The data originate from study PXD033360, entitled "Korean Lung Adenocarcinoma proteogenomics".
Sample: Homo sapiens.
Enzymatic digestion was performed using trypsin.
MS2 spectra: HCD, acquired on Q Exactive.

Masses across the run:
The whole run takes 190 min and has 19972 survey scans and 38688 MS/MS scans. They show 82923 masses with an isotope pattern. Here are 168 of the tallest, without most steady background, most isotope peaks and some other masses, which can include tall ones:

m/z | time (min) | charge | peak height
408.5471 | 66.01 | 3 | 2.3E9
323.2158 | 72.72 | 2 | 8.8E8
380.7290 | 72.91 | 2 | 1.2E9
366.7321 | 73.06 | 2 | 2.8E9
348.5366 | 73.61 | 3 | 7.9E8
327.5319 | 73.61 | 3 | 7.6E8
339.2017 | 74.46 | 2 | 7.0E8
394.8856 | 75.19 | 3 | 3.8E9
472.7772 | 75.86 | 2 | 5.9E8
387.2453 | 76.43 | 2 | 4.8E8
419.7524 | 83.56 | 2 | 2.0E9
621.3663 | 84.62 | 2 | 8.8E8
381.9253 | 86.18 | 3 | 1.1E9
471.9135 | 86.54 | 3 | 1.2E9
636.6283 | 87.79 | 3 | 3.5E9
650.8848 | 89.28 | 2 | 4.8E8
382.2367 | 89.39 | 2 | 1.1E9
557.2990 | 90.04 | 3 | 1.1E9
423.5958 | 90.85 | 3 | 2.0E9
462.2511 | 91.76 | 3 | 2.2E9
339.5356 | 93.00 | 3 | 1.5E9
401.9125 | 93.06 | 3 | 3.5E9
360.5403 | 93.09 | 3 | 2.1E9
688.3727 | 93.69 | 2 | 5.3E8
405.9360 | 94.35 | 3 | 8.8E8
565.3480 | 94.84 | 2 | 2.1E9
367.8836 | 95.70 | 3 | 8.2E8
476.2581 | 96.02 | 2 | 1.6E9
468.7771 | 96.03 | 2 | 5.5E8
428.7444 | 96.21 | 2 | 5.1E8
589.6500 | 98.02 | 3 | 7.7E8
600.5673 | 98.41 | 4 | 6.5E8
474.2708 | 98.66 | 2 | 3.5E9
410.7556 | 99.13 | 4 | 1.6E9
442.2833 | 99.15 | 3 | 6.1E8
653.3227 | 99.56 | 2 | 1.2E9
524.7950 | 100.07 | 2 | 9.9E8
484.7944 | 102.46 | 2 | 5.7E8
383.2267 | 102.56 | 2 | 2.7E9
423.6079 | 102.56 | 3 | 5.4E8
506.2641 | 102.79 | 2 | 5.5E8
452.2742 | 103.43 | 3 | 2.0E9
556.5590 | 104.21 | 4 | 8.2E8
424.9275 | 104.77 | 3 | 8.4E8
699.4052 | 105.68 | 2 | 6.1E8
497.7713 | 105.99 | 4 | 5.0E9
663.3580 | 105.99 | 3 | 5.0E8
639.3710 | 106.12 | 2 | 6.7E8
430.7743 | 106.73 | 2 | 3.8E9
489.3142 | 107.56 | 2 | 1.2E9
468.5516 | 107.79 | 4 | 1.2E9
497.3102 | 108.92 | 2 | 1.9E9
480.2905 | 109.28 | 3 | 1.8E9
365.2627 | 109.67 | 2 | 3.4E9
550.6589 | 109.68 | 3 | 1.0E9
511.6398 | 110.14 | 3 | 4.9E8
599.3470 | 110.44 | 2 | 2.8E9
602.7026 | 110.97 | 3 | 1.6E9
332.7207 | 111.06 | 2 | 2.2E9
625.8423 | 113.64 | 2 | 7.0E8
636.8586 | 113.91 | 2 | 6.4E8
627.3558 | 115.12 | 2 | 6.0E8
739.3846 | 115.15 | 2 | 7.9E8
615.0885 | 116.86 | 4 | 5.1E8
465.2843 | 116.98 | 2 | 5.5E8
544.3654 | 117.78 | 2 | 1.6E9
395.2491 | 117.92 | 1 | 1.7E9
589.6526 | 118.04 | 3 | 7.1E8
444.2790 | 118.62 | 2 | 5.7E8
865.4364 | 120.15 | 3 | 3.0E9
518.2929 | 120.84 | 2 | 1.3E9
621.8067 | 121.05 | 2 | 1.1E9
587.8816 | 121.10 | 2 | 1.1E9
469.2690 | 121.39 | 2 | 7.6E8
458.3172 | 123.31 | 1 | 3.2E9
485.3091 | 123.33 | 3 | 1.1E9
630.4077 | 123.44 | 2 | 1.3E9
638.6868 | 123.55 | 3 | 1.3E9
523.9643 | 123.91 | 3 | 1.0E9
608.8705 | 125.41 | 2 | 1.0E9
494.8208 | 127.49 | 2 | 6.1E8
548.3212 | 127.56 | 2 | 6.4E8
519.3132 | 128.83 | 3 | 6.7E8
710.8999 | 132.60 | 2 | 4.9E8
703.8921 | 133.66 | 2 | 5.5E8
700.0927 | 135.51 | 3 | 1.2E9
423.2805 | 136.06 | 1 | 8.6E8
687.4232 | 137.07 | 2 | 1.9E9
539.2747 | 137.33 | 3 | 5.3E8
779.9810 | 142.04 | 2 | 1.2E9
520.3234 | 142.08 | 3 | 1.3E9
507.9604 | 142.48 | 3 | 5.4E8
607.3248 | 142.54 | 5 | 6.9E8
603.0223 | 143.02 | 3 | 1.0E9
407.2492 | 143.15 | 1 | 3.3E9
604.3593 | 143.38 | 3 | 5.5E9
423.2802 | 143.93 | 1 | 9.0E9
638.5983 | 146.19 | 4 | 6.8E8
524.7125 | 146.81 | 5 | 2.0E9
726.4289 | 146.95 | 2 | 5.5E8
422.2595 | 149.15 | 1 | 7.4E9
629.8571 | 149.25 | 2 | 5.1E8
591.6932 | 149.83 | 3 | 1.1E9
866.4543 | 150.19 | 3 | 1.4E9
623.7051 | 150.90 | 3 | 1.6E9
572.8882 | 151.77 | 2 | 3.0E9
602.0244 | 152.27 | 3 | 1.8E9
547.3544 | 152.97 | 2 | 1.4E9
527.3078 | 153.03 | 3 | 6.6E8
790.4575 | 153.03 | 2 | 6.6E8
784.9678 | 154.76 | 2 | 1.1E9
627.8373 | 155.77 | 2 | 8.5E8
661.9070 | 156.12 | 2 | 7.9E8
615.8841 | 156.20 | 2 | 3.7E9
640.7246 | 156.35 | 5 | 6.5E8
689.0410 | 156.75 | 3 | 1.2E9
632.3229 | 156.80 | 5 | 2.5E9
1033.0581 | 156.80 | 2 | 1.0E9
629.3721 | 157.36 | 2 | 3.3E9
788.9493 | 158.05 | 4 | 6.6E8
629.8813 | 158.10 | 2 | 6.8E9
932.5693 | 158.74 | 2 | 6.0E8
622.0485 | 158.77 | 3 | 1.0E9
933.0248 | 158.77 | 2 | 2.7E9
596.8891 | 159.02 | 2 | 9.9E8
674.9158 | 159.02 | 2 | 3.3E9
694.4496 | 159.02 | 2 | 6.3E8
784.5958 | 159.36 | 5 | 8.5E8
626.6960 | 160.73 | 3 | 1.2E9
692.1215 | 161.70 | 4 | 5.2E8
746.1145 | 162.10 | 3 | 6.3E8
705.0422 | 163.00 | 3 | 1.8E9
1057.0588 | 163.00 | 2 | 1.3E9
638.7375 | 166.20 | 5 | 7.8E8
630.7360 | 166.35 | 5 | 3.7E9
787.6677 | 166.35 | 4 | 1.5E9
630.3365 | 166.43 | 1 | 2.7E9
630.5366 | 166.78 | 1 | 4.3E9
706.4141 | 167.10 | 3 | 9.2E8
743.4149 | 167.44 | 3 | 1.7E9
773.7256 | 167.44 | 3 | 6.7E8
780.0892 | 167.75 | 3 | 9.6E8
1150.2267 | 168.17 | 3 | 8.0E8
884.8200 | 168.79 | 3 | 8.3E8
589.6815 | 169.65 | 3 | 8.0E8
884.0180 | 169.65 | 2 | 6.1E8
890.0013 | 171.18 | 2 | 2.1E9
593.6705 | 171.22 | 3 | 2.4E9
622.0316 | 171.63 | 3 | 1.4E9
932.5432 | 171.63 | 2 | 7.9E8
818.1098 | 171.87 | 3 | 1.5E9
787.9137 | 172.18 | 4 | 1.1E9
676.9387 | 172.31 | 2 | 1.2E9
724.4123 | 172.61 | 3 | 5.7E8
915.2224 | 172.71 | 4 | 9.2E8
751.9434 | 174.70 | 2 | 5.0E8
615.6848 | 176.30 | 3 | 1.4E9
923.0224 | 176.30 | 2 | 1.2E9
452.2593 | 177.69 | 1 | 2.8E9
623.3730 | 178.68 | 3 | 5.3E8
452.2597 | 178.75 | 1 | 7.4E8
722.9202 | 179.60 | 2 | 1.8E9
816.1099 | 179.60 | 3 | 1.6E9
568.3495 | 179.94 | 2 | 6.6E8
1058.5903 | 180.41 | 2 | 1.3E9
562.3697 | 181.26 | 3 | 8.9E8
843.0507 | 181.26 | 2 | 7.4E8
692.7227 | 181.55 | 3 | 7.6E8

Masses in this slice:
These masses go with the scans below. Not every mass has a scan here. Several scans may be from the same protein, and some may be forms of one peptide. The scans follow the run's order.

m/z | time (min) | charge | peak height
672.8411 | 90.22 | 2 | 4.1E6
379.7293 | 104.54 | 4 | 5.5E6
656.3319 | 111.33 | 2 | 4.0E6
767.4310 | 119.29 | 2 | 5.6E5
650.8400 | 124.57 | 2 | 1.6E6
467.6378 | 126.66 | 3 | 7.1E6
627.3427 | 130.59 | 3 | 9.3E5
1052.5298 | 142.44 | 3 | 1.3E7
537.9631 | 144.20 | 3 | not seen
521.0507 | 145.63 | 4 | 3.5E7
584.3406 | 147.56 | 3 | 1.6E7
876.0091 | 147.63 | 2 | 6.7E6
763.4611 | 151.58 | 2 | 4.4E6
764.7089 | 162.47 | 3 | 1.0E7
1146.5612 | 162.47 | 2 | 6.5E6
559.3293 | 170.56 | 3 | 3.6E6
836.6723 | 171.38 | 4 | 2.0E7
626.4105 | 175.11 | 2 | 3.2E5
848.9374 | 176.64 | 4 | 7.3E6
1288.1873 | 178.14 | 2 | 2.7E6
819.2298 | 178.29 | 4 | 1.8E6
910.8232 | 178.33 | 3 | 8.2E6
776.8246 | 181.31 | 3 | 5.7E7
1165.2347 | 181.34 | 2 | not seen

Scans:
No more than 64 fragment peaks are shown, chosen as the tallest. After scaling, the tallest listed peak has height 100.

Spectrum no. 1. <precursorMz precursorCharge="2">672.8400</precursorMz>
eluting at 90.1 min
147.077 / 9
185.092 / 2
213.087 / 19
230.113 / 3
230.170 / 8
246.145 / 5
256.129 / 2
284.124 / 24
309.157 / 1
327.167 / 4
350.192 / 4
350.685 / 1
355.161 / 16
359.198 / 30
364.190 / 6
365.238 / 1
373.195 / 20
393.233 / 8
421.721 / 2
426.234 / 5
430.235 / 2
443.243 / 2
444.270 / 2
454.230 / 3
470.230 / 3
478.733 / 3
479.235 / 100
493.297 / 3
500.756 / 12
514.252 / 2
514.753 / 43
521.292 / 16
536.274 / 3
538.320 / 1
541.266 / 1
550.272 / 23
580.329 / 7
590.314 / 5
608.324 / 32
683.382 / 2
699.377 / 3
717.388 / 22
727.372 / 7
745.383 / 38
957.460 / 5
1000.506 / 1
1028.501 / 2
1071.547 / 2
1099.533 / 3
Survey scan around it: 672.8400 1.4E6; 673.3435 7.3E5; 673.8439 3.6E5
Assignment: (tmt)-YQSHPDAAVQ (firm, 99%)
Source protein: 3-phosphoinositide-dependent protein kinase 1 (PDPK1, O15530)
Marked peaks: y1 = 147.077; internal PD-CO = 185.092; internal PD = 213.087; tag ion = 230.170; y2 = 246.145; internal PDA = 284.124; internal PDAA = 355.161; a1 = 365.238; b1 = 393.233; b5++ = 421.721; internal PDAAV = 454.230; b6-H2O++ = 470.230; b6++ = 479.235; a2 = 493.297; b7++ = 514.753; b2 = 521.292; b8-H2O++ = 541.266; b8++ = 550.272; a3 = 580.329; b3-H2O = 590.314; b3 = 608.324; a4 = 717.388; b4-H2O = 727.372; b4 = 745.383; b6 = 957.460; a7 = 1000.506; b7 = 1028.501; a8 = 1071.547; b8 = 1099.533

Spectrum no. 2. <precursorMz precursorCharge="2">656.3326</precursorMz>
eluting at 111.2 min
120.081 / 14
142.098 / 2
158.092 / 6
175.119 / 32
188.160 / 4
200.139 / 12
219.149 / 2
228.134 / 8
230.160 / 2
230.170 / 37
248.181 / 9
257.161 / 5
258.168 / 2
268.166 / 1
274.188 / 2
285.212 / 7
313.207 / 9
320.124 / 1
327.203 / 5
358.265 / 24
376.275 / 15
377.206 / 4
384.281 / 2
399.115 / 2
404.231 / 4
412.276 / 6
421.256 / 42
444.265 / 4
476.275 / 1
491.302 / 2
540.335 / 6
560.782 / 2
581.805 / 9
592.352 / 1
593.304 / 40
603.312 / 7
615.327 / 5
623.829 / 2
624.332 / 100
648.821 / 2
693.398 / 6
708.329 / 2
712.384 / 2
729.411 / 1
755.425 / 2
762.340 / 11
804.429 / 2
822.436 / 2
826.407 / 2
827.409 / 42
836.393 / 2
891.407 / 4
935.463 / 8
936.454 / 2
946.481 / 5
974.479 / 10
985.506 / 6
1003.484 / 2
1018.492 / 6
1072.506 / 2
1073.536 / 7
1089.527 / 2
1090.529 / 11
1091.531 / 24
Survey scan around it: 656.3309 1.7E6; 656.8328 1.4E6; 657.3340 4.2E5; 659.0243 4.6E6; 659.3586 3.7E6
Assignment: (tmt)-M(ox)VQDGDFVR (firm, 99%)
Source protein: Peptidyl-prolyl cis-trans isomerase FKBP10 (FKBP10, Q96AY3)
Marked peaks: Imm-F = 120.081; y1-NH3 = 158.092; y1 = 175.119; tag ion = 230.170; y2-NH3 = 257.161; y2 = 274.188; internal GDF = 320.124; b1 = 377.206; y3-NH3 = 404.231; b2-CH4SO = 412.276; y3 = 421.256; b2 = 476.275; b3-CH4SO = 540.335; y5 = 593.304; precursor-CH4SO++ = 624.332; y6 = 708.329; b5-CH4SO = 712.384; b6-CH4SO = 827.409; y7 = 836.393; b6 = 891.407; y8 = 935.463; b7-CH4SO = 974.479

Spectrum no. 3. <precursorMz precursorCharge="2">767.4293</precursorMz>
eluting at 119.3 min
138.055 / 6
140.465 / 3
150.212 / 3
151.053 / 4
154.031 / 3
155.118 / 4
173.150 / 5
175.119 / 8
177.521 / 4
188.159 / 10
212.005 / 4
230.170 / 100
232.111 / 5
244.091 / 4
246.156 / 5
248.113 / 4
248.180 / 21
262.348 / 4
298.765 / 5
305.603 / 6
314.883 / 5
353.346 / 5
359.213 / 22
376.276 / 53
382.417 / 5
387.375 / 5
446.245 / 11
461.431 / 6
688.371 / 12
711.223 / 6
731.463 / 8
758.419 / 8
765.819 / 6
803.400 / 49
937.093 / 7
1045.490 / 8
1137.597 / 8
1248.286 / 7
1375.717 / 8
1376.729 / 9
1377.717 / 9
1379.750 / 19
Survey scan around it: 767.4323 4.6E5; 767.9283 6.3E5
Assignment: (tmt)-ESLEDQNLK(tmt) (fair, 80%)
Source protein: F-box only protein 30 (FBXO30, Q8TB52), if the peptide is right
Marked peaks: tag ion = 230.170; b1 = 359.213; y1 = 376.276; b2 = 446.245; b4 = 688.371; y4 = 731.463; precursor-H2O++ = 758.419; b5 = 803.400

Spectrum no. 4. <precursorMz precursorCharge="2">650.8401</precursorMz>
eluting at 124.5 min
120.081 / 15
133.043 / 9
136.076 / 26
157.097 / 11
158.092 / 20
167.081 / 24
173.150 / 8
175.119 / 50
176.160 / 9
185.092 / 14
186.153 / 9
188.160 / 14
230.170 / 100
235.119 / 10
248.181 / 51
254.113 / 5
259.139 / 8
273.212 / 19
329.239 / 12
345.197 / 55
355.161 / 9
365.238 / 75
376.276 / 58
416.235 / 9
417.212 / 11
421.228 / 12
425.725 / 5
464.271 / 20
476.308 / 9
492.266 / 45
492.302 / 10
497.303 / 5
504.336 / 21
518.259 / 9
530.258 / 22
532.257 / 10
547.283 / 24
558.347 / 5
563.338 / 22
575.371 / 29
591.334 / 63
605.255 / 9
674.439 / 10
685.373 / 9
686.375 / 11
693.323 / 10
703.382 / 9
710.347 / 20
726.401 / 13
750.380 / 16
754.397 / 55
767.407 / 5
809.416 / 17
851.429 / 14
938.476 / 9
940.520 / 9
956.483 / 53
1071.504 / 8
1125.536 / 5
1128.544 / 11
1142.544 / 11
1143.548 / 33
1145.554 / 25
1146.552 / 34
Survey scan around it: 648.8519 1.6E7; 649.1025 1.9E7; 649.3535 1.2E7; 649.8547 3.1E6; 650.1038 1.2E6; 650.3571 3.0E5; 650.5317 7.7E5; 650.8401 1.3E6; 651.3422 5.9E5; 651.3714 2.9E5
Assignment: (tmt)-DFVYPSSTR (firm, 99%)
Source protein: Vinexin (SORBS3, O60504)
Marked peaks: Imm-F = 120.081; Imm-Y = 136.076; y1-NH3 = 158.092; y1 = 175.119; tag ion = 230.170; y2-NH3 = 259.139; b1 = 345.197; a2 = 464.271; b2 = 492.266; y5-NH3 = 530.258; y5 = 547.283; a3 = 563.338; b3 = 591.334; y6-NH3 = 693.323; y6 = 710.347; a4 = 726.401; b4 = 754.397; y7 = 809.416; b6 = 938.476; y8 = 956.483

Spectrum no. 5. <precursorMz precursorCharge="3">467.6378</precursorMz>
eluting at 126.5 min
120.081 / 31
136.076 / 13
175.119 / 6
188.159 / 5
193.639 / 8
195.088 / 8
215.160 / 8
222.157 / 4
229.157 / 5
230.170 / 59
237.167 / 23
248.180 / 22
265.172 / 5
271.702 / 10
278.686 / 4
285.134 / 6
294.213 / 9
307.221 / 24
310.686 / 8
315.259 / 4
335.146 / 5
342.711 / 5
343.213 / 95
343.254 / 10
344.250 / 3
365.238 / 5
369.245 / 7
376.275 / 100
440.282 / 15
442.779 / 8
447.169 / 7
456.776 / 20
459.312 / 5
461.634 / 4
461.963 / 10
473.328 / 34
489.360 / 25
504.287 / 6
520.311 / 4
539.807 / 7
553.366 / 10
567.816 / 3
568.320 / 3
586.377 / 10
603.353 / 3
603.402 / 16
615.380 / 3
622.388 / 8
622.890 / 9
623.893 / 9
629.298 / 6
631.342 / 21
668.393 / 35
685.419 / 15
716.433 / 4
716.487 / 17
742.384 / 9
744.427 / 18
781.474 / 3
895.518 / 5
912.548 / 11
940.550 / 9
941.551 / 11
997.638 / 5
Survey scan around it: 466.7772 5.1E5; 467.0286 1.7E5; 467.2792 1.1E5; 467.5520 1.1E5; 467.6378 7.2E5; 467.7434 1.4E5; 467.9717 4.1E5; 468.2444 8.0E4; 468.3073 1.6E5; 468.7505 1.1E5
Assignment: (tmt)-RALDLNLK(tmt) (firm, 99%)
Source protein: Cytochrome b-c1 complex subunit 7 (UQCRB, P14927)
Marked peaks: b1++ = 193.639; b2++ = 229.157; tag ion = 230.170; b4++ = 343.213; y1 = 376.275; b2-NH3 = 440.282; b6++ = 456.776; precursor-H2O+++ = 461.634; precursor-NH3+++ = 461.963; y2 = 489.360; b3-NH3 = 553.366; y3-NH3 = 586.377; y3 = 603.402; b4-NH3 = 668.393; b4 = 685.419; y4 = 716.487; b5-NH3 = 781.474; b6-NH3 = 895.518; b6 = 912.548

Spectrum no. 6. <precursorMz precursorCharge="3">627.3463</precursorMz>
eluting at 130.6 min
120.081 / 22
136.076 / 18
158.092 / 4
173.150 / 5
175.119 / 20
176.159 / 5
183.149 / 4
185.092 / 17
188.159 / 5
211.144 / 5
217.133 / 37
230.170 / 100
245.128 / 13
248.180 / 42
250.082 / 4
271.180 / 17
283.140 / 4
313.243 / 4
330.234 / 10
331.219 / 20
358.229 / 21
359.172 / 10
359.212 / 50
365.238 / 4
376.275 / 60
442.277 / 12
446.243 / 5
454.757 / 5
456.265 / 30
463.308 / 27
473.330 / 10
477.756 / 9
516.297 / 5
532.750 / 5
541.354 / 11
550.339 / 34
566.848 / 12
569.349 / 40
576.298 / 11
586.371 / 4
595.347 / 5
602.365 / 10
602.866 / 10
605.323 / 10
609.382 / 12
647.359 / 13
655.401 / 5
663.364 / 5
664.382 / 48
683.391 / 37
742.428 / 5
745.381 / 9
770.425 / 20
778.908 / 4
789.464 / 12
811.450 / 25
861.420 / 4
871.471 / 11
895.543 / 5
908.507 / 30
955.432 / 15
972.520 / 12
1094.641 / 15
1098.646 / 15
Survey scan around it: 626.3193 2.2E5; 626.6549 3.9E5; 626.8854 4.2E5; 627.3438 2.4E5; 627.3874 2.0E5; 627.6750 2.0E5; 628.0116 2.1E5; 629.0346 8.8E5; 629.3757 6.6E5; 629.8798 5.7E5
Assignment: (tmt)-EPINSTTPFNSSK(tmt) (firm, 99%)
Source protein: Protein ELYS (AHCTF1, Q8WYP5)
Marked peaks: Imm-F = 120.081; internal PI-CO = 183.149; internal PI = 211.144; internal PF-CO = 217.133; tag ion = 230.170; internal PF = 245.128; a1 = 331.219; internal PFN = 359.172; b1 = 359.212; y1 = 376.275; y6-NH3++ = 446.243; y6++ = 454.757; b2 = 456.265; y2 = 463.308; a3 = 541.354; y3 = 550.339; b3 = 569.349; y4-NH3 = 647.359; a4 = 655.401; y4 = 664.382; b4 = 683.391; a5 = 742.428; b5 = 770.425; y5 = 811.450; b6 = 871.471; y6 = 908.507; b7 = 972.520

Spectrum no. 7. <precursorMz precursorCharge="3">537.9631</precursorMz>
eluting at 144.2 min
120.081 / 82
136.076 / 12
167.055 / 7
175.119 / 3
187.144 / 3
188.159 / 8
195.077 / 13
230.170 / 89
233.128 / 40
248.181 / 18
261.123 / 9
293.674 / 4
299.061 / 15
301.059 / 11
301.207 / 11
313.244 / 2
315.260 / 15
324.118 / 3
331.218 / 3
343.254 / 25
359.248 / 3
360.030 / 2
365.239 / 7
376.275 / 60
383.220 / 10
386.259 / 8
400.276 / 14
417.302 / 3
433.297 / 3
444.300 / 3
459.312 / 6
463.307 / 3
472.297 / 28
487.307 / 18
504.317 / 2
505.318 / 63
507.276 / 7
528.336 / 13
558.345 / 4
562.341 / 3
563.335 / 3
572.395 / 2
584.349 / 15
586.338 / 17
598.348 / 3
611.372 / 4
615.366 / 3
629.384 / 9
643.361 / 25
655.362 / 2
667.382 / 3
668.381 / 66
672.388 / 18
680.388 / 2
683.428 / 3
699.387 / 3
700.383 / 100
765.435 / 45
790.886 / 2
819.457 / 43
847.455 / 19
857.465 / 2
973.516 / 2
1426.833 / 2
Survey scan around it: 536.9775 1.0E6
Assignment: (tmt)-LENGGFPYEK(tmt) (firm, 99%)
Source protein: Migration and invasion enhancer 1 (MIEN1, Q9BRT3)
Marked peaks: Imm-F = 120.081; Imm-Y = 136.076; tag ion = 230.170; internal PY-CO = 233.128; internal PY = 261.123; a1 = 315.260; b1 = 343.254; y1-NH3 = 359.248; y1 = 376.275; y4++ = 383.220; a2 = 444.300; b2 = 472.297; y2-H2O = 487.307; y2 = 505.318; a3 = 558.345; b3 = 586.338; a4 = 615.366; b4 = 643.361; y3 = 668.381; a5 = 672.388; b5 = 700.383; y4 = 765.435; a6 = 819.457; b6 = 847.455

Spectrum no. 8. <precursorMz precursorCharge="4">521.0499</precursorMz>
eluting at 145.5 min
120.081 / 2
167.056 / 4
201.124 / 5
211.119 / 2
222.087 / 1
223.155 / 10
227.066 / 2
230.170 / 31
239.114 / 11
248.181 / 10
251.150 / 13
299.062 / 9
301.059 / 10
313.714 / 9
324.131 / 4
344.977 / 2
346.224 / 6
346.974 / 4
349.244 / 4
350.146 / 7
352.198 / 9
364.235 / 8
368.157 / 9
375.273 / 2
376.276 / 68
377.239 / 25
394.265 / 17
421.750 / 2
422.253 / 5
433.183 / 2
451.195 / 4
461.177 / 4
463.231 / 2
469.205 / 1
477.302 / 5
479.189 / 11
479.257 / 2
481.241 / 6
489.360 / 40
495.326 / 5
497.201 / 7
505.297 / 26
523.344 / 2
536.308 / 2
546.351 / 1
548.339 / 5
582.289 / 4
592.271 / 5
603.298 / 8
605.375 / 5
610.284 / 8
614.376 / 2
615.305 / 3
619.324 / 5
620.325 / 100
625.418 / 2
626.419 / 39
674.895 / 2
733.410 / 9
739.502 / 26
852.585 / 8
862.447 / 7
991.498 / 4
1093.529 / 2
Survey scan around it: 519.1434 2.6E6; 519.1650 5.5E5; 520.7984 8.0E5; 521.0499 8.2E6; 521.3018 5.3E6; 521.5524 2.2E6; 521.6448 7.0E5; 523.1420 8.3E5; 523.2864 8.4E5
Assignment: (tmt)-FQDIEETHLIHIK(tmt) (firm, 99%)
Source protein: F-BAR domain only protein 2 (FCHO2, Q0JRZ9)
Marked peaks: Imm-F = 120.081; internal TH-CO = 211.119; internal HL-CO = 223.155; tag ion = 230.170; internal TH = 239.114; internal HL = 251.150; y3++ = 313.714; a1 = 349.244; internal ETH-H2O = 350.146; internal THL = 352.198; y7+++ = 364.235; internal ETH = 368.157; y1 = 376.276; b1 = 377.239; a2 = 477.302; internal ETHL = 481.241; y2 = 489.360; y6++ = 495.326; internal EETH = 497.201; b2 = 505.297; b3-NH3 = 603.298; b8++ = 615.305; b3 = 620.325; y3 = 626.419; y9++ = 674.895; b4 = 733.410; y4 = 739.502; y5 = 852.585; b5 = 862.447; b6 = 991.498

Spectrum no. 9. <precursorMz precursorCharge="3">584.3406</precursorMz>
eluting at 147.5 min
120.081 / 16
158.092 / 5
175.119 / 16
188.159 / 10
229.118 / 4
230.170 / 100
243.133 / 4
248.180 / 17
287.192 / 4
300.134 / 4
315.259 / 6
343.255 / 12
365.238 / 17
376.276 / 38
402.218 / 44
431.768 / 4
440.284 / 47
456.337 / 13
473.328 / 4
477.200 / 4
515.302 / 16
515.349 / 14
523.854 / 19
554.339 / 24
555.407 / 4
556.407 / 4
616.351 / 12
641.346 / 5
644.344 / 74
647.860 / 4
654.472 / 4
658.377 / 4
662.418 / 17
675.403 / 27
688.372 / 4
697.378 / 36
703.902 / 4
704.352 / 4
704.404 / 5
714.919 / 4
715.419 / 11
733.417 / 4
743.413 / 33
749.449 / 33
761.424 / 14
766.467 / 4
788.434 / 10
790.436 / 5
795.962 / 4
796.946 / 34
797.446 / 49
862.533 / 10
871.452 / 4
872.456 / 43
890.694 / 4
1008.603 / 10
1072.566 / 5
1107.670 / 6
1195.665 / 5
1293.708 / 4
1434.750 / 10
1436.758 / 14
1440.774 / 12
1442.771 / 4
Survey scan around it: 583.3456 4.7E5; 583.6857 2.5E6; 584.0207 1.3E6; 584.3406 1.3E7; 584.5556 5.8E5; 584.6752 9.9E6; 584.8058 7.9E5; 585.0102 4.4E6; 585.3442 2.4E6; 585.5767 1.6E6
Assignment: (tmt)-GDLEVELSFRK(tmt) (firm, 99%)
Source protein: Vinexin (SORBS3, O60504)
Marked peaks: Imm-F = 120.081; internal DL = 229.118; tag ion = 230.170; internal LE = 243.133; b1 = 287.192; y1 = 376.276; b2 = 402.218; y5-NH3++ = 431.768; y5++ = 440.284; b3 = 515.302; y2-NH3 = 515.349; y7++ = 554.339; a4 = 616.351; b4 = 644.344; y3-NH3 = 662.418; y9++ = 675.403; b10++ = 688.372; a5 = 715.419; b5 = 743.413; y4-NH3 = 749.449; y5-NH3 = 862.533; b6 = 872.456; y6 = 1008.603; b8 = 1072.566; y7 = 1107.670

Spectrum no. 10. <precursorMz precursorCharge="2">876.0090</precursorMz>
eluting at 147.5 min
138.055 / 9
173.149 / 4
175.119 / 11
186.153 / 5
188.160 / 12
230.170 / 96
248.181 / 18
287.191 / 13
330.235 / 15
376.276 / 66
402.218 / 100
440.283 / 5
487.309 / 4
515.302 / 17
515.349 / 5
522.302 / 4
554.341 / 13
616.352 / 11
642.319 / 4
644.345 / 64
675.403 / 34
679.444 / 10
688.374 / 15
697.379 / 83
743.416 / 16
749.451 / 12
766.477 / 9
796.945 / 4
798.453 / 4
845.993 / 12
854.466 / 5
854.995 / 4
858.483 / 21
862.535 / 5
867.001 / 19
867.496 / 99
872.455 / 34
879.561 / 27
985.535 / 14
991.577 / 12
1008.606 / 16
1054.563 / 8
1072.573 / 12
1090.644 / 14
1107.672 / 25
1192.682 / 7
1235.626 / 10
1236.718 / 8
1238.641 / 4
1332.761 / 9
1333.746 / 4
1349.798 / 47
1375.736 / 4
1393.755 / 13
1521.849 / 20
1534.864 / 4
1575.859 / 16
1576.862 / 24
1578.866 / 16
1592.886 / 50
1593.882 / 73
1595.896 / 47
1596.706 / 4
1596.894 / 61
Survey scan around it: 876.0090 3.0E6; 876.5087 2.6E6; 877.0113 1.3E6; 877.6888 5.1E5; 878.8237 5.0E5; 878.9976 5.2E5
The same neutral mass as scan 9, at another charge and at about the same time. Recurring here: that scan's b8, b10++, y1, y5++, y6, y7, y7++ and y9++.
Assignment: (tmt)-GDLEVELSFRK(tmt) (firm, 99%)
Source protein: Vinexin (SORBS3, O60504)
Marked peaks: tag ion = 230.170; b1 = 287.191; y1 = 376.276; b2 = 402.218; y5++ = 440.283; a3 = 487.309; b3 = 515.302; y2-NH3 = 515.349; y7++ = 554.341; a4 = 616.352; b4 = 644.345; y9++ = 675.403; y3 = 679.444; b10++ = 688.374; b5 = 743.416; y4-NH3 = 749.451; y4 = 766.477; y5-NH3 = 862.535; precursor-H2O++ = 867.001; precursor-NH3++ = 867.496; b6 = 872.455; y5 = 879.561; b7 = 985.535; y6-NH3 = 991.577; y6 = 1008.606; b8-H2O = 1054.563; b8 = 1072.573; y7-NH3 = 1090.644; y7 = 1107.672; y8 = 1236.718; y9-NH3 = 1332.761; y9 = 1349.798; b10 = 1375.736

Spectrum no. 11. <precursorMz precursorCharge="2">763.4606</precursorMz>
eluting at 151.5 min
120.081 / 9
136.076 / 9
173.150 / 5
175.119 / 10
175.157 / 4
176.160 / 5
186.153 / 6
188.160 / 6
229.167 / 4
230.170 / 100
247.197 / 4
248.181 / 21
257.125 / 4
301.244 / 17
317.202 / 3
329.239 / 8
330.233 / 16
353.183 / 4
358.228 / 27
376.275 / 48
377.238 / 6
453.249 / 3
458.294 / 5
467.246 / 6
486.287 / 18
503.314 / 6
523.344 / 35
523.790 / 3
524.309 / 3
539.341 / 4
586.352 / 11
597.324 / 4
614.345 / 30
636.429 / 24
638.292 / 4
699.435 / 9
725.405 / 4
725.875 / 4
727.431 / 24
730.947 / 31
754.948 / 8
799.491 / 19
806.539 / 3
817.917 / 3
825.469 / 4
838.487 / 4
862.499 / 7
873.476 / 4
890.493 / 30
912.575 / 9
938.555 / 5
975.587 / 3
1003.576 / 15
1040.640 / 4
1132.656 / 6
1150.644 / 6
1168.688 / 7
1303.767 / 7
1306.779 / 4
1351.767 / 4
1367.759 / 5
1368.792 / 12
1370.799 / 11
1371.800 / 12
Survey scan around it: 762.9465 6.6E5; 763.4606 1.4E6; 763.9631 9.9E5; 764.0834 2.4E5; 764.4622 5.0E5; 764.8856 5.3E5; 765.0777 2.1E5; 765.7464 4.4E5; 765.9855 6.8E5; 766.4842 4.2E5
Assignment: (tmt)-QQQLYIFK(tmt) (firm, 99%)
Source protein: Matrix metalloproteinase-28 (MMP28, Q9H239)
Marked peaks: Imm-F = 120.081; Imm-Y = 136.076; tag ion = 230.170; internal QQ = 257.125; a1 = 330.233; b1 = 358.228; y1 = 376.275; a2 = 458.294; b2 = 486.287; y2 = 523.344; a3 = 586.352; b3-NH3 = 597.324; b3 = 614.345; y3 = 636.429; a4 = 699.435; b4 = 727.431; precursor-NH3++ = 754.948; y4 = 799.491; a5 = 862.499; b5 = 890.493; y5 = 912.575; a6 = 975.587; b6 = 1003.576; y6 = 1040.640; b7 = 1150.644; y7 = 1168.688

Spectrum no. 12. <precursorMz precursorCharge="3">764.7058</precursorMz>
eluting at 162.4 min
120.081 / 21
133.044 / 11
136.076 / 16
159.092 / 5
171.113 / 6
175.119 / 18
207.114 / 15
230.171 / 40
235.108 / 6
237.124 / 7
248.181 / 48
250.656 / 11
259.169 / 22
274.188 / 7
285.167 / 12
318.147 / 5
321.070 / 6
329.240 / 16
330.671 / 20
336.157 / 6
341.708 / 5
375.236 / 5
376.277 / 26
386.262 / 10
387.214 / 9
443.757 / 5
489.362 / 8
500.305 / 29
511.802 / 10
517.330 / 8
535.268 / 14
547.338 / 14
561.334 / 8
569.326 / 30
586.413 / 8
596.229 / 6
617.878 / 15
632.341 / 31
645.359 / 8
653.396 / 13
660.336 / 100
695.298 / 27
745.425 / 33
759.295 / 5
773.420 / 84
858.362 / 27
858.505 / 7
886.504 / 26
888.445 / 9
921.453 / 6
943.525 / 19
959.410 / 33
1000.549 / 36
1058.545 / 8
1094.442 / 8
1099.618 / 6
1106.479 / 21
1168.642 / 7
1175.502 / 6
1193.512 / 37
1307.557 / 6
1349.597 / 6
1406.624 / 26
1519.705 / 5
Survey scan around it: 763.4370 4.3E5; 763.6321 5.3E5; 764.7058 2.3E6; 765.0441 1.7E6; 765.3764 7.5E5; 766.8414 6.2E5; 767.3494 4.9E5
Assignment: (tmt)-VGNC(cam)LIGGVSFTYC(cam)C(cam)TRV (firm, 99%)
Source protein: Defensin alpha 4 (DEFA4, P12838)
Marked peaks: Imm-F = 120.081; Imm-C(cam) = 133.044; Imm-Y = 136.076; internal IG = 171.113; internal SF-CO = 207.114; tag ion = 230.171; internal SF = 235.108; y2 = 274.188; internal SFT-H2O = 318.147; internal C(cam)C(cam) = 321.070; b1 = 329.240; internal SFT = 336.157; y3 = 375.236; b2 = 386.262; b3 = 500.305; y4 = 535.268; a4 = 632.341; b4 = 660.336; y5 = 695.298; a5 = 745.425; b5 = 773.420; y6 = 858.362; a6 = 858.505; b6 = 886.504; b7 = 943.525; y7 = 959.410; b8 = 1000.549; b9 = 1099.618; y8 = 1106.479; b10-H2O = 1168.642; y9-H2O = 1175.502; y9 = 1193.512; y11 = 1349.597; y12 = 1406.624; y13 = 1519.705

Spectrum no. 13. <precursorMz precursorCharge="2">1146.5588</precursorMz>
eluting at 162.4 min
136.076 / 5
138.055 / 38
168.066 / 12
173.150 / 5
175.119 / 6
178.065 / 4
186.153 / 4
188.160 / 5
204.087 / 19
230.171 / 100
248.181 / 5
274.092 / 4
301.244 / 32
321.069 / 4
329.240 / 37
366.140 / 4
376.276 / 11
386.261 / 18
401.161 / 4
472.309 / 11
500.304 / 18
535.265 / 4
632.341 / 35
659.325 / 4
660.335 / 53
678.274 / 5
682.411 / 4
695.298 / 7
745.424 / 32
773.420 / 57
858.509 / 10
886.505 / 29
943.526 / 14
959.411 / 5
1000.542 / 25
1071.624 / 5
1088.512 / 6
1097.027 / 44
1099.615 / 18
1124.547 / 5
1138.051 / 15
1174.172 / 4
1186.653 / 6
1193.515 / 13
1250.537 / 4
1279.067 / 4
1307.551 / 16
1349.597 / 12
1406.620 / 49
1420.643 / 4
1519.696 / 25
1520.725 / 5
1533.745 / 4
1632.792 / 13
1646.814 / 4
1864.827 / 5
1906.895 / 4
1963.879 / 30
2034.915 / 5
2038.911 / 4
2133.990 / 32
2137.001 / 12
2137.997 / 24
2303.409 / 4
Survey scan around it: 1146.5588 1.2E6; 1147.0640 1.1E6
Same neutral mass as scan 12, at another charge and at about the same time. Recurring here: that scan's b9, y4, y5, y7, y9, y11, y12 and y13.
Assignment: (tmt)-VGNC(cam)LIGGVSFTYC(cam)C(cam)TRV (firm, 99%)
Source protein: Defensin alpha 4 (DEFA4, P12838)
Marked peaks: Imm-Y = 136.076; tag ion = 230.171; a1 = 301.244; internal C(cam)C(cam) = 321.069; b1 = 329.240; b2 = 386.261; a3 = 472.309; b3 = 500.304; y4 = 535.265; a4 = 632.341; b4 = 660.335; y5-NH3 = 678.274; y5 = 695.298; a5 = 745.424; b5 = 773.420; a6 = 858.509; b6 = 886.505; b7 = 943.526; y7 = 959.411; b8 = 1000.542; a9 = 1071.624; b9 = 1099.615; precursor-NH3++ = 1138.051; b10 = 1186.653; y9 = 1193.515; y11 = 1349.597; y12 = 1406.620; y13 = 1519.696; y14 = 1632.792; y17 = 1963.879

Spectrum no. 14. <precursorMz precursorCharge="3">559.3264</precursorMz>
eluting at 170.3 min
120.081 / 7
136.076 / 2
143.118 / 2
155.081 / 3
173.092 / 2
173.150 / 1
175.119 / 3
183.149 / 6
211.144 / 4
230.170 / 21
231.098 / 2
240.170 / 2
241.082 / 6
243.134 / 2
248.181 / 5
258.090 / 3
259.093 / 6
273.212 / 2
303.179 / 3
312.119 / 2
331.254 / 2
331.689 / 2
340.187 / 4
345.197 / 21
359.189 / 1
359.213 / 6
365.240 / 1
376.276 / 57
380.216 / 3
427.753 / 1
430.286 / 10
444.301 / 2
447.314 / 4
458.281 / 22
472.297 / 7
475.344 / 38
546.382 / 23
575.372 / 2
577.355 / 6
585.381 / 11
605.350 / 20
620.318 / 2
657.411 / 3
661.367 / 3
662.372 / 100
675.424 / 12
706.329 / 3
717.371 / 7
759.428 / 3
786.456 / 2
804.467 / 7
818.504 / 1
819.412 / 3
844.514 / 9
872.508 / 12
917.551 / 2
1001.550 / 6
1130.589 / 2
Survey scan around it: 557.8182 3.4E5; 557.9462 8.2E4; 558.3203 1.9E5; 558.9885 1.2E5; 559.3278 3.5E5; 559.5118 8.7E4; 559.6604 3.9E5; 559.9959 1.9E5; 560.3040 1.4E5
Assignment: (tmt)-DIFGPLEEAVK(tmt) (firm, 99%)
Source protein: Guanylate-binding protein 5 (GBP5, Q96PP8)
Marked peaks: Imm-F = 120.081; internal GP = 155.081; internal PL-CO = 183.149; internal PL = 211.144; tag ion = 230.170; internal EE-CO = 231.098; internal EE-H2O = 241.082; internal LE = 243.134; internal EE = 259.093; internal PLE = 340.187; b1 = 345.197; y1 = 376.276; a2 = 430.286; b2 = 458.281; y2 = 475.344; y3 = 546.382; a3 = 577.355; b3 = 605.350; y4-H2O = 657.411; b4 = 662.372; y4 = 675.424; b5 = 759.428; y5-H2O = 786.456; y5 = 804.467; a6 = 844.514; b6 = 872.508; y6 = 917.551; b7 = 1001.550; b8 = 1130.589

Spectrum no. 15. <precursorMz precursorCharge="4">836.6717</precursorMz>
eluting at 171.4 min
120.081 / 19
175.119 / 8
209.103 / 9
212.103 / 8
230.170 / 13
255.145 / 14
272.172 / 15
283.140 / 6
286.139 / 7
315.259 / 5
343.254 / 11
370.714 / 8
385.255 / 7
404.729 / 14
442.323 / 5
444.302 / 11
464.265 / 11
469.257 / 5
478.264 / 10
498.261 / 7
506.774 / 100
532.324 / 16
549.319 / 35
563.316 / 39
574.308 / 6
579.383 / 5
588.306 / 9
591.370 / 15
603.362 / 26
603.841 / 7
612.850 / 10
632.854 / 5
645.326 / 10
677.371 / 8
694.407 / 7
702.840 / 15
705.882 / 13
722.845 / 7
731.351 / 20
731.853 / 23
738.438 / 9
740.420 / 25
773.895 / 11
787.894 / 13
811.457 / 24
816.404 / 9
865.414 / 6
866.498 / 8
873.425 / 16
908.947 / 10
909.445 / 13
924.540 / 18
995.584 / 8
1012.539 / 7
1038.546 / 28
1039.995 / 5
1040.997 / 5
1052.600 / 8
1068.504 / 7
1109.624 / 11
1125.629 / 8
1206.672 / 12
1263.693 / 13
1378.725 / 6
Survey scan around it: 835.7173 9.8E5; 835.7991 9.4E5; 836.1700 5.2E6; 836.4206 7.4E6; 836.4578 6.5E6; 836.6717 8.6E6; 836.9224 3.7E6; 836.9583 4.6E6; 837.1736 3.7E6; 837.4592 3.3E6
Assignment: (tmt)-LTFFQGDHNDGLGNAFDGPGGALAHAFLPR selected as M+2 (firm, 99%)
Source protein: Matrix metalloproteinase-28 (MMP28, Q9H239)
Marked peaks: Imm-F = 120.081; y1 = 175.119; internal AH = 209.103; internal GPG = 212.103; tag ion = 230.170; y2-NH3 = 255.145; y2 = 272.172; internal PGGA = 283.140; internal DGL = 286.139; a1 = 315.259; b1 = 343.254; y6++ = 370.714; y3 = 385.255; b2 = 444.302; internal HAFL = 469.257; y4 = 532.324; b8++ = 588.306; b3 = 591.370; y5 = 603.362; y12++ = 603.841; b9++ = 645.326; b10++ = 702.840; b11-NH3++ = 722.845; b11++ = 731.351; b11++ 13C = 731.853; b4 = 738.438; y6 = 740.420; b12++ = 787.894; y7 = 811.457; b13++ = 816.404; b5 = 866.498; b14++ = 873.425; b15++ = 908.947; b15++ 13C = 909.445; y8 = 924.540; y9 = 995.584; b7 = 1038.546; b17++ = 1039.995; y10 = 1052.600; b18++ = 1068.504; y11 = 1109.624; y12 = 1206.672; y13 = 1263.693; y14 = 1378.725

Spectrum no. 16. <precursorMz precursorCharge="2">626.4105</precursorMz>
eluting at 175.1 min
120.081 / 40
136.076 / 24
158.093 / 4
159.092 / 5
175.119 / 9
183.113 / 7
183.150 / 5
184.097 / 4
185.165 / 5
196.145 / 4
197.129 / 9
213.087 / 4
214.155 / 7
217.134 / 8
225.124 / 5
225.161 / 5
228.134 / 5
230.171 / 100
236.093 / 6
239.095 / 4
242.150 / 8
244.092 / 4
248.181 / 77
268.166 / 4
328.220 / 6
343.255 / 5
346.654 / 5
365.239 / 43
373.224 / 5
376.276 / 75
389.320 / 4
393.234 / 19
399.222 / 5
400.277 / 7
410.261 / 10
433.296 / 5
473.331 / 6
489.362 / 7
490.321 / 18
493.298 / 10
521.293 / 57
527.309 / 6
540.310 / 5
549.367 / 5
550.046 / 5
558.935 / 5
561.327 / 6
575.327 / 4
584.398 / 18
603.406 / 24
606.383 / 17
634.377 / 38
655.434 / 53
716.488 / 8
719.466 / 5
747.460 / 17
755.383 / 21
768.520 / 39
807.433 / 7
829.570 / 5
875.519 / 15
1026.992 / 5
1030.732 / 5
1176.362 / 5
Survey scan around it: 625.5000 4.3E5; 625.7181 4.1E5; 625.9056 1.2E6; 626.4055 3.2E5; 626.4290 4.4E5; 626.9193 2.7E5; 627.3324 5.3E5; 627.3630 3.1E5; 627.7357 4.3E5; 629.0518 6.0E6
Assignment: no reliable match

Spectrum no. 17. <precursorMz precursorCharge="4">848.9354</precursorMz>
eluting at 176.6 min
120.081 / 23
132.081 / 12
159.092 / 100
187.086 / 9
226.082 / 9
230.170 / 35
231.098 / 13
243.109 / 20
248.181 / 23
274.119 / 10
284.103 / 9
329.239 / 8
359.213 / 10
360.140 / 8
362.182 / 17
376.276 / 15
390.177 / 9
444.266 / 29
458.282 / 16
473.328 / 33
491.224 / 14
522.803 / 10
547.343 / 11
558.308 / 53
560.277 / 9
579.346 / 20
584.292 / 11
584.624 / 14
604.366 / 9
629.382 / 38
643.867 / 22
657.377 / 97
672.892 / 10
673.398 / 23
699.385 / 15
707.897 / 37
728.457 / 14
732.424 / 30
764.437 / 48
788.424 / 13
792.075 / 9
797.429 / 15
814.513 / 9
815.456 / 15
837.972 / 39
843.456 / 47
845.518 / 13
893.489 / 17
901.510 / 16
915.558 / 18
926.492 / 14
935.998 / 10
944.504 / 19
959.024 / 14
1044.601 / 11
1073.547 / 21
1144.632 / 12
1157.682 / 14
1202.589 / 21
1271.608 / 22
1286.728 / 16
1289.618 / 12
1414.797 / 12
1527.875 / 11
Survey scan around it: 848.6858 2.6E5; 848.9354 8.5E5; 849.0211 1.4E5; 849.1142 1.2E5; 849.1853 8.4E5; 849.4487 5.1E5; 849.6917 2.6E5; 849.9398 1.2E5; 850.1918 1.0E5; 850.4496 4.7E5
Assignment: (tmt)-VDNVWTEESWNQFLQELETGQRPK(tmt) selected as M+1 (good, 85%) / (tmt)-VDNVWTEESWN(deam)QFLQELETGQRPK(tmt) (speculative, 10%) / (tmt)-VDNVWTEESWNQ(deam)FLQELETGQRPK(tmt) (speculative, 5%)
Deamidation and a 13C precursor both add about 1 Da.
Source protein: Vinexin (SORBS3, O60504)
Marked peaks (best match): Imm-F = 120.081; Imm-W = 159.092; tag ion = 230.170; internal TE = 231.098; internal NQ = 243.109; internal SW = 274.119; b1 = 329.239; internal TEE = 360.140; y1 = 376.276; internal NQF = 390.177; b2 = 444.266; y6++ = 458.282; y2 = 473.328; y7++ = 522.803; b3 = 558.308; y8++ = 579.346; a4 = 629.382; y9++ = 643.867; b4 = 657.377; y10-NH3++ = 699.385; y10++ = 707.897; y11++ = 764.437; y5 = 814.513; a5 = 815.456; y12++ = 837.972; b5 = 843.456; y13-NH3++ = 893.489; y6 = 915.558; b6-H2O = 926.492; b6 = 944.504; y14++ = 959.024; y7 = 1044.601; b7 = 1073.547; y8 = 1157.682; b8 = 1202.589; b9-H2O = 1271.608; y9 = 1286.728; b9 = 1289.618; y10 = 1414.797; y11 = 1527.875

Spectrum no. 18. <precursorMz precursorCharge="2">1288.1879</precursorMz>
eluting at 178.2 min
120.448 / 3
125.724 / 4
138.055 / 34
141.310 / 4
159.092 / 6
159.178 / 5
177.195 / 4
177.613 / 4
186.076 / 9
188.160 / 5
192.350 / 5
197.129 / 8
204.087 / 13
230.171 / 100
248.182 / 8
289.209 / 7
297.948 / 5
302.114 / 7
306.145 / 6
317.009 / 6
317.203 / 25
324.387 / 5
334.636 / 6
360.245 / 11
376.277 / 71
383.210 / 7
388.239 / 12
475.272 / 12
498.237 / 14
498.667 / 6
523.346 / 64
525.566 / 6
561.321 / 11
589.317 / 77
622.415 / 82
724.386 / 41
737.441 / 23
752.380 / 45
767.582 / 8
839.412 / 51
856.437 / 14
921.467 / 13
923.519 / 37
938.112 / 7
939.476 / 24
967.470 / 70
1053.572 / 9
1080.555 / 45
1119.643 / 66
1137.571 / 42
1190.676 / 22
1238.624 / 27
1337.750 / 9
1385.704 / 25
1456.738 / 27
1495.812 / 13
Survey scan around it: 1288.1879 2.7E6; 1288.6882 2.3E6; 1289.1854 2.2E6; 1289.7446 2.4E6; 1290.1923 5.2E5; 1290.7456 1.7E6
Assignment: (tmt)-SASNYSQLGTFAPVWDVFK(tmt) (firm, 99%)
Source protein: F-BAR domain only protein 2 (FCHO2, Q0JRZ9)
Marked peaks: Imm-W = 159.092; internal PV = 197.129; tag ion = 230.171; a1 = 289.209; internal WD = 302.114; internal GTF = 306.145; b1 = 317.203; a2 = 360.245; y1 = 376.277; internal PVW = 383.210; b2 = 388.239; b3 = 475.272; internal PVWD = 498.237; y2 = 523.346; a4 = 561.321; b4 = 589.317; y3 = 622.415; a5 = 724.386; y4 = 737.441; b5 = 752.380; b6 = 839.412; y5 = 923.519; a7 = 939.476; b7 = 967.470; b8 = 1080.555; y7 = 1119.643; b9 = 1137.571; y8 = 1190.676; b10 = 1238.624; y9 = 1337.750; b11 = 1385.704; b12 = 1456.738; y11 = 1495.812

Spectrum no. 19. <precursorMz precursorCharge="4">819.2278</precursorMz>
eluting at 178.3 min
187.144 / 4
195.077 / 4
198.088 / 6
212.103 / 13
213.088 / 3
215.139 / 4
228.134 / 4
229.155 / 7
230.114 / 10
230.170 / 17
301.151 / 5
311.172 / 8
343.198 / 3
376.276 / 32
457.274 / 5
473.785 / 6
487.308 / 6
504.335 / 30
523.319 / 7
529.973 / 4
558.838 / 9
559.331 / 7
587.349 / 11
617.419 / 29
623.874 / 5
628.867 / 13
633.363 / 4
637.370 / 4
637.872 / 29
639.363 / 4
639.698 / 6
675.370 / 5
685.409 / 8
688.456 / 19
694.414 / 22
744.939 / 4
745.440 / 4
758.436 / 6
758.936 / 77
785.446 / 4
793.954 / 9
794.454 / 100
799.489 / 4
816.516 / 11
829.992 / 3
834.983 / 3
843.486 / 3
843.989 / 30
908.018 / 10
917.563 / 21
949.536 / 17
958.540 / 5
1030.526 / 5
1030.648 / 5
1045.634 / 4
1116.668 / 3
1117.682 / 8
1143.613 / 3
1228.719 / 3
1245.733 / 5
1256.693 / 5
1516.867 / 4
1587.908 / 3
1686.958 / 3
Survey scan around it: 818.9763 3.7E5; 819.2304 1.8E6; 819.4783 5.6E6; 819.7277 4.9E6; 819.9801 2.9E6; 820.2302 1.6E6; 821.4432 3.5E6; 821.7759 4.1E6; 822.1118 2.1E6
Assignment: (tmt)-TK(tmt)EEVAGTLEAVQTIQSITQALQK(tmt) (firm, 99%)
Source protein: F-BAR domain only protein 2 (FCHO2, Q0JRZ9)
Marked peaks: internal TL-CO = 187.144; internal QT-H2O = 212.103; internal TL = 215.139; internal VQ = 228.134; internal QT = 230.114; tag ion = 230.170; internal TQA = 301.151; internal QTI = 343.198; y1 = 376.276; b4++ = 473.785; y2-NH3 = 487.308; y2 = 504.335; b5++ = 523.319; b6++ = 558.838; b7++ = 587.349; y3 = 617.419; b8-H2O++ = 628.867; b8++ = 637.872; b9-H2O++ = 685.409; y4 = 688.456; b9++ = 694.414; b10++ = 758.936; b11-H2O++ = 785.446; b11++ = 794.454; y5-NH3 = 799.489; y5 = 816.516; b12-H2O++ = 834.983; b12++ = 843.989; b13++ = 908.018; y6 = 917.563; b14-H2O++ = 949.536; b14++ = 958.540; y7 = 1030.648; b5 = 1045.634; b6 = 1116.668; y8 = 1117.682; y9-NH3 = 1228.719; y9 = 1245.733; b10 = 1516.867; b11 = 1587.908; b12 = 1686.958

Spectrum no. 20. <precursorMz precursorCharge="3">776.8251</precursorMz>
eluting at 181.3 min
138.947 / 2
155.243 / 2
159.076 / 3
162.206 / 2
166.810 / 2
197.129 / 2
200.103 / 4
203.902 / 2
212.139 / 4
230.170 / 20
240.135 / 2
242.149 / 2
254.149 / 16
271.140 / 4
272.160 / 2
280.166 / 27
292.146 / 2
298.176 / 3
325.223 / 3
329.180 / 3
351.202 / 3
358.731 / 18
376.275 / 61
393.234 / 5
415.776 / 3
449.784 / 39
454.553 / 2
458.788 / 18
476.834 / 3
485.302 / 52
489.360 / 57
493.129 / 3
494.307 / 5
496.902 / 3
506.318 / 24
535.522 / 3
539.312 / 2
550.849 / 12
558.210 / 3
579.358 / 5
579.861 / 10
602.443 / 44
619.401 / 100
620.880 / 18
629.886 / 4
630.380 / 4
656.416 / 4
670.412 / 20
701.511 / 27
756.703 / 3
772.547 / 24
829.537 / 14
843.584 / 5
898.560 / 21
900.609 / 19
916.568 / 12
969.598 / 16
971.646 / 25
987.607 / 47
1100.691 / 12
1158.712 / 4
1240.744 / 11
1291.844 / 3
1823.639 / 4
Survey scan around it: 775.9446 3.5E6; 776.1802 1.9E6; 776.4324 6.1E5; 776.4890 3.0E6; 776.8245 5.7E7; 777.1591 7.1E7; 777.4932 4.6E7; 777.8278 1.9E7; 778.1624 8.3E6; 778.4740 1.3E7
Assignment: (tmt)-YLLPLSALGTVAGAAVLLK(tmt) (firm, 99%)
Source protein: Retinol dehydrogenase 13 (RDH13, Q8NBN7)
Marked peaks: internal SA = 159.076; internal AGA = 200.103; tag ion = 230.170; internal ALG = 242.149; internal LSA-H2O = 254.149; internal AGAA = 271.140; internal LSA = 272.160; internal PLS-H2O = 280.166; internal PLS = 298.176; internal SALG = 329.180; y1 = 376.275; b1 = 393.234; y2 = 489.360; b2 = 506.318; y3 = 602.443; b3 = 619.401; y4 = 701.511; y5 = 772.547; b5 = 829.537; y6 = 843.584; b6-H2O = 898.560; y7 = 900.609; b6 = 916.568; b7-H2O = 969.598; y8 = 971.646; b7 = 987.607; b8 = 1100.691; b10-H2O = 1240.744

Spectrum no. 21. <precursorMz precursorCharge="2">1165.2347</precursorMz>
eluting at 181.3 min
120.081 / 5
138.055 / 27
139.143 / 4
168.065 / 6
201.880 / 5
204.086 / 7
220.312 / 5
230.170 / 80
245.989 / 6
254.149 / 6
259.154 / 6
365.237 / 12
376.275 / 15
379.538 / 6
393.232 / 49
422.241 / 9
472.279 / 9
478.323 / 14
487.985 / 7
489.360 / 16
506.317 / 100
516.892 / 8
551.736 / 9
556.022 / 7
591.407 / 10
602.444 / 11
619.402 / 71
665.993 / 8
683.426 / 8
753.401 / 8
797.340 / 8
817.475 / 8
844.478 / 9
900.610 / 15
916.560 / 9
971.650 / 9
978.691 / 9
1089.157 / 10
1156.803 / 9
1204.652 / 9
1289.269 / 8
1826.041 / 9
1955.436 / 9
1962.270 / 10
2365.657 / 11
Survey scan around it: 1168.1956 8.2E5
Assignment: (tmt)-YLLPLSALGTVAGAAVLLK(tmt) selected as M+1 (firm, 99%)
Source protein: Retinol dehydrogenase 13 (RDH13, Q8NBN7)
Marked peaks: tag ion = 230.170; a1 = 365.237; y1 = 376.275; b1 = 393.232; a2 = 478.323; y2 = 489.360; b2 = 506.317; a3 = 591.407; y3 = 602.444; b3 = 619.402; y7 = 900.610; b6 = 916.560; y8 = 971.650

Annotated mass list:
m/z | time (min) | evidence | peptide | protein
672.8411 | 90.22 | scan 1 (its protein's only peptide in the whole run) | (tmt)-YQSHPDAAVQ | PDPK1 (rests on one peptide)
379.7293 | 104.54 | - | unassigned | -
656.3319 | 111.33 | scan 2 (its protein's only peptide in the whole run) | (tmt)-M(ox)VQDGDFVR | FKBP10 (rests on one peptide)
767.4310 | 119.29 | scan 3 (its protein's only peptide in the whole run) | (tmt)-ESLEDQNLK(tmt) (uncertain) | FBXO30, if the peptide is right (rests on one peptide)
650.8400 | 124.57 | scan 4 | (tmt)-DFVYPSSTR | SORBS3
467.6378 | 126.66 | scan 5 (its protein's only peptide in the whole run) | (tmt)-RALDLNLK(tmt) | UQCRB (rests on one peptide)
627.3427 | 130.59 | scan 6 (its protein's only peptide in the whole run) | (tmt)-EPINSTTPFNSSK(tmt) | AHCTF1 (rests on one peptide)
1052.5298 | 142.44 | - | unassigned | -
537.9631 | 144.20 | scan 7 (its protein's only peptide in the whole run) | (tmt)-LENGGFPYEK(tmt) | MIEN1 (rests on one peptide)
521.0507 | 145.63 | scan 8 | (tmt)-FQDIEETHLIHIK(tmt) | FCHO2
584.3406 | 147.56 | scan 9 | (tmt)-GDLEVELSFRK(tmt) | SORBS3
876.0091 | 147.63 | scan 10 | (tmt)-GDLEVELSFRK(tmt) | SORBS3
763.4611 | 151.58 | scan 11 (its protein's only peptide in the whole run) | (tmt)-QQQLYIFK(tmt) | MMP28 (rests on one peptide)
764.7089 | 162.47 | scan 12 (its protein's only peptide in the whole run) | (tmt)-VGNC(cam)LIGGVSFTYC(cam)C(cam)TRV | DEFA4 (rests on one peptide)
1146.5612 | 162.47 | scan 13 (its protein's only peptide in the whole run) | (tmt)-VGNC(cam)LIGGVSFTYC(cam)C(cam)TRV | DEFA4 (rests on one peptide)
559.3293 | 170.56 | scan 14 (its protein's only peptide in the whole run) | (tmt)-DIFGPLEEAVK(tmt) | GBP5 (rests on one peptide)
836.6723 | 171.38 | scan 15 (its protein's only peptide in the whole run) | (tmt)-LTFFQGDHNDGLGNAFDGPGGALAHAFLPR selected as M+2 | MMP28 (rests on one peptide)
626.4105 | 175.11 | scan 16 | unassigned | -
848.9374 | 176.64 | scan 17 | (tmt)-VDNVWTEESWNQFLQELETGQRPK(tmt) selected as M+1 | SORBS3
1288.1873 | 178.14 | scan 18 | (tmt)-SASNYSQLGTFAPVWDVFK(tmt) | FCHO2
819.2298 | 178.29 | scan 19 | (tmt)-TK(tmt)EEVAGTLEAVQTIQSITQALQK(tmt) | FCHO2
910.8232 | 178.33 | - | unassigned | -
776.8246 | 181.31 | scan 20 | (tmt)-YLLPLSALGTVAGAAVLLK(tmt) | RDH13
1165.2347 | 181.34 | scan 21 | (tmt)-YLLPLSALGTVAGAAVLLK(tmt) selected as M+1 | RDH13

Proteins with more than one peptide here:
- Scans 4, 9, 10 and 17: 3 peptides of Vinexin (SORBS3, O60504). These scans cover residues 233-256, 355-363 and 467-477 of its 671 residues.
- Scans 8, 18 and 19: 3 peptides of F-BAR domain only protein 2 (FCHO2, Q0JRZ9). These scans cover residues 59-77, 115-138 and 202-214 of its 810 residues.
- Scans 11 and 15: 2 peptides of Matrix metalloproteinase-28 (MMP28, Q9H239). These scans cover residues 183-212 and 336-343 of its 520 residues.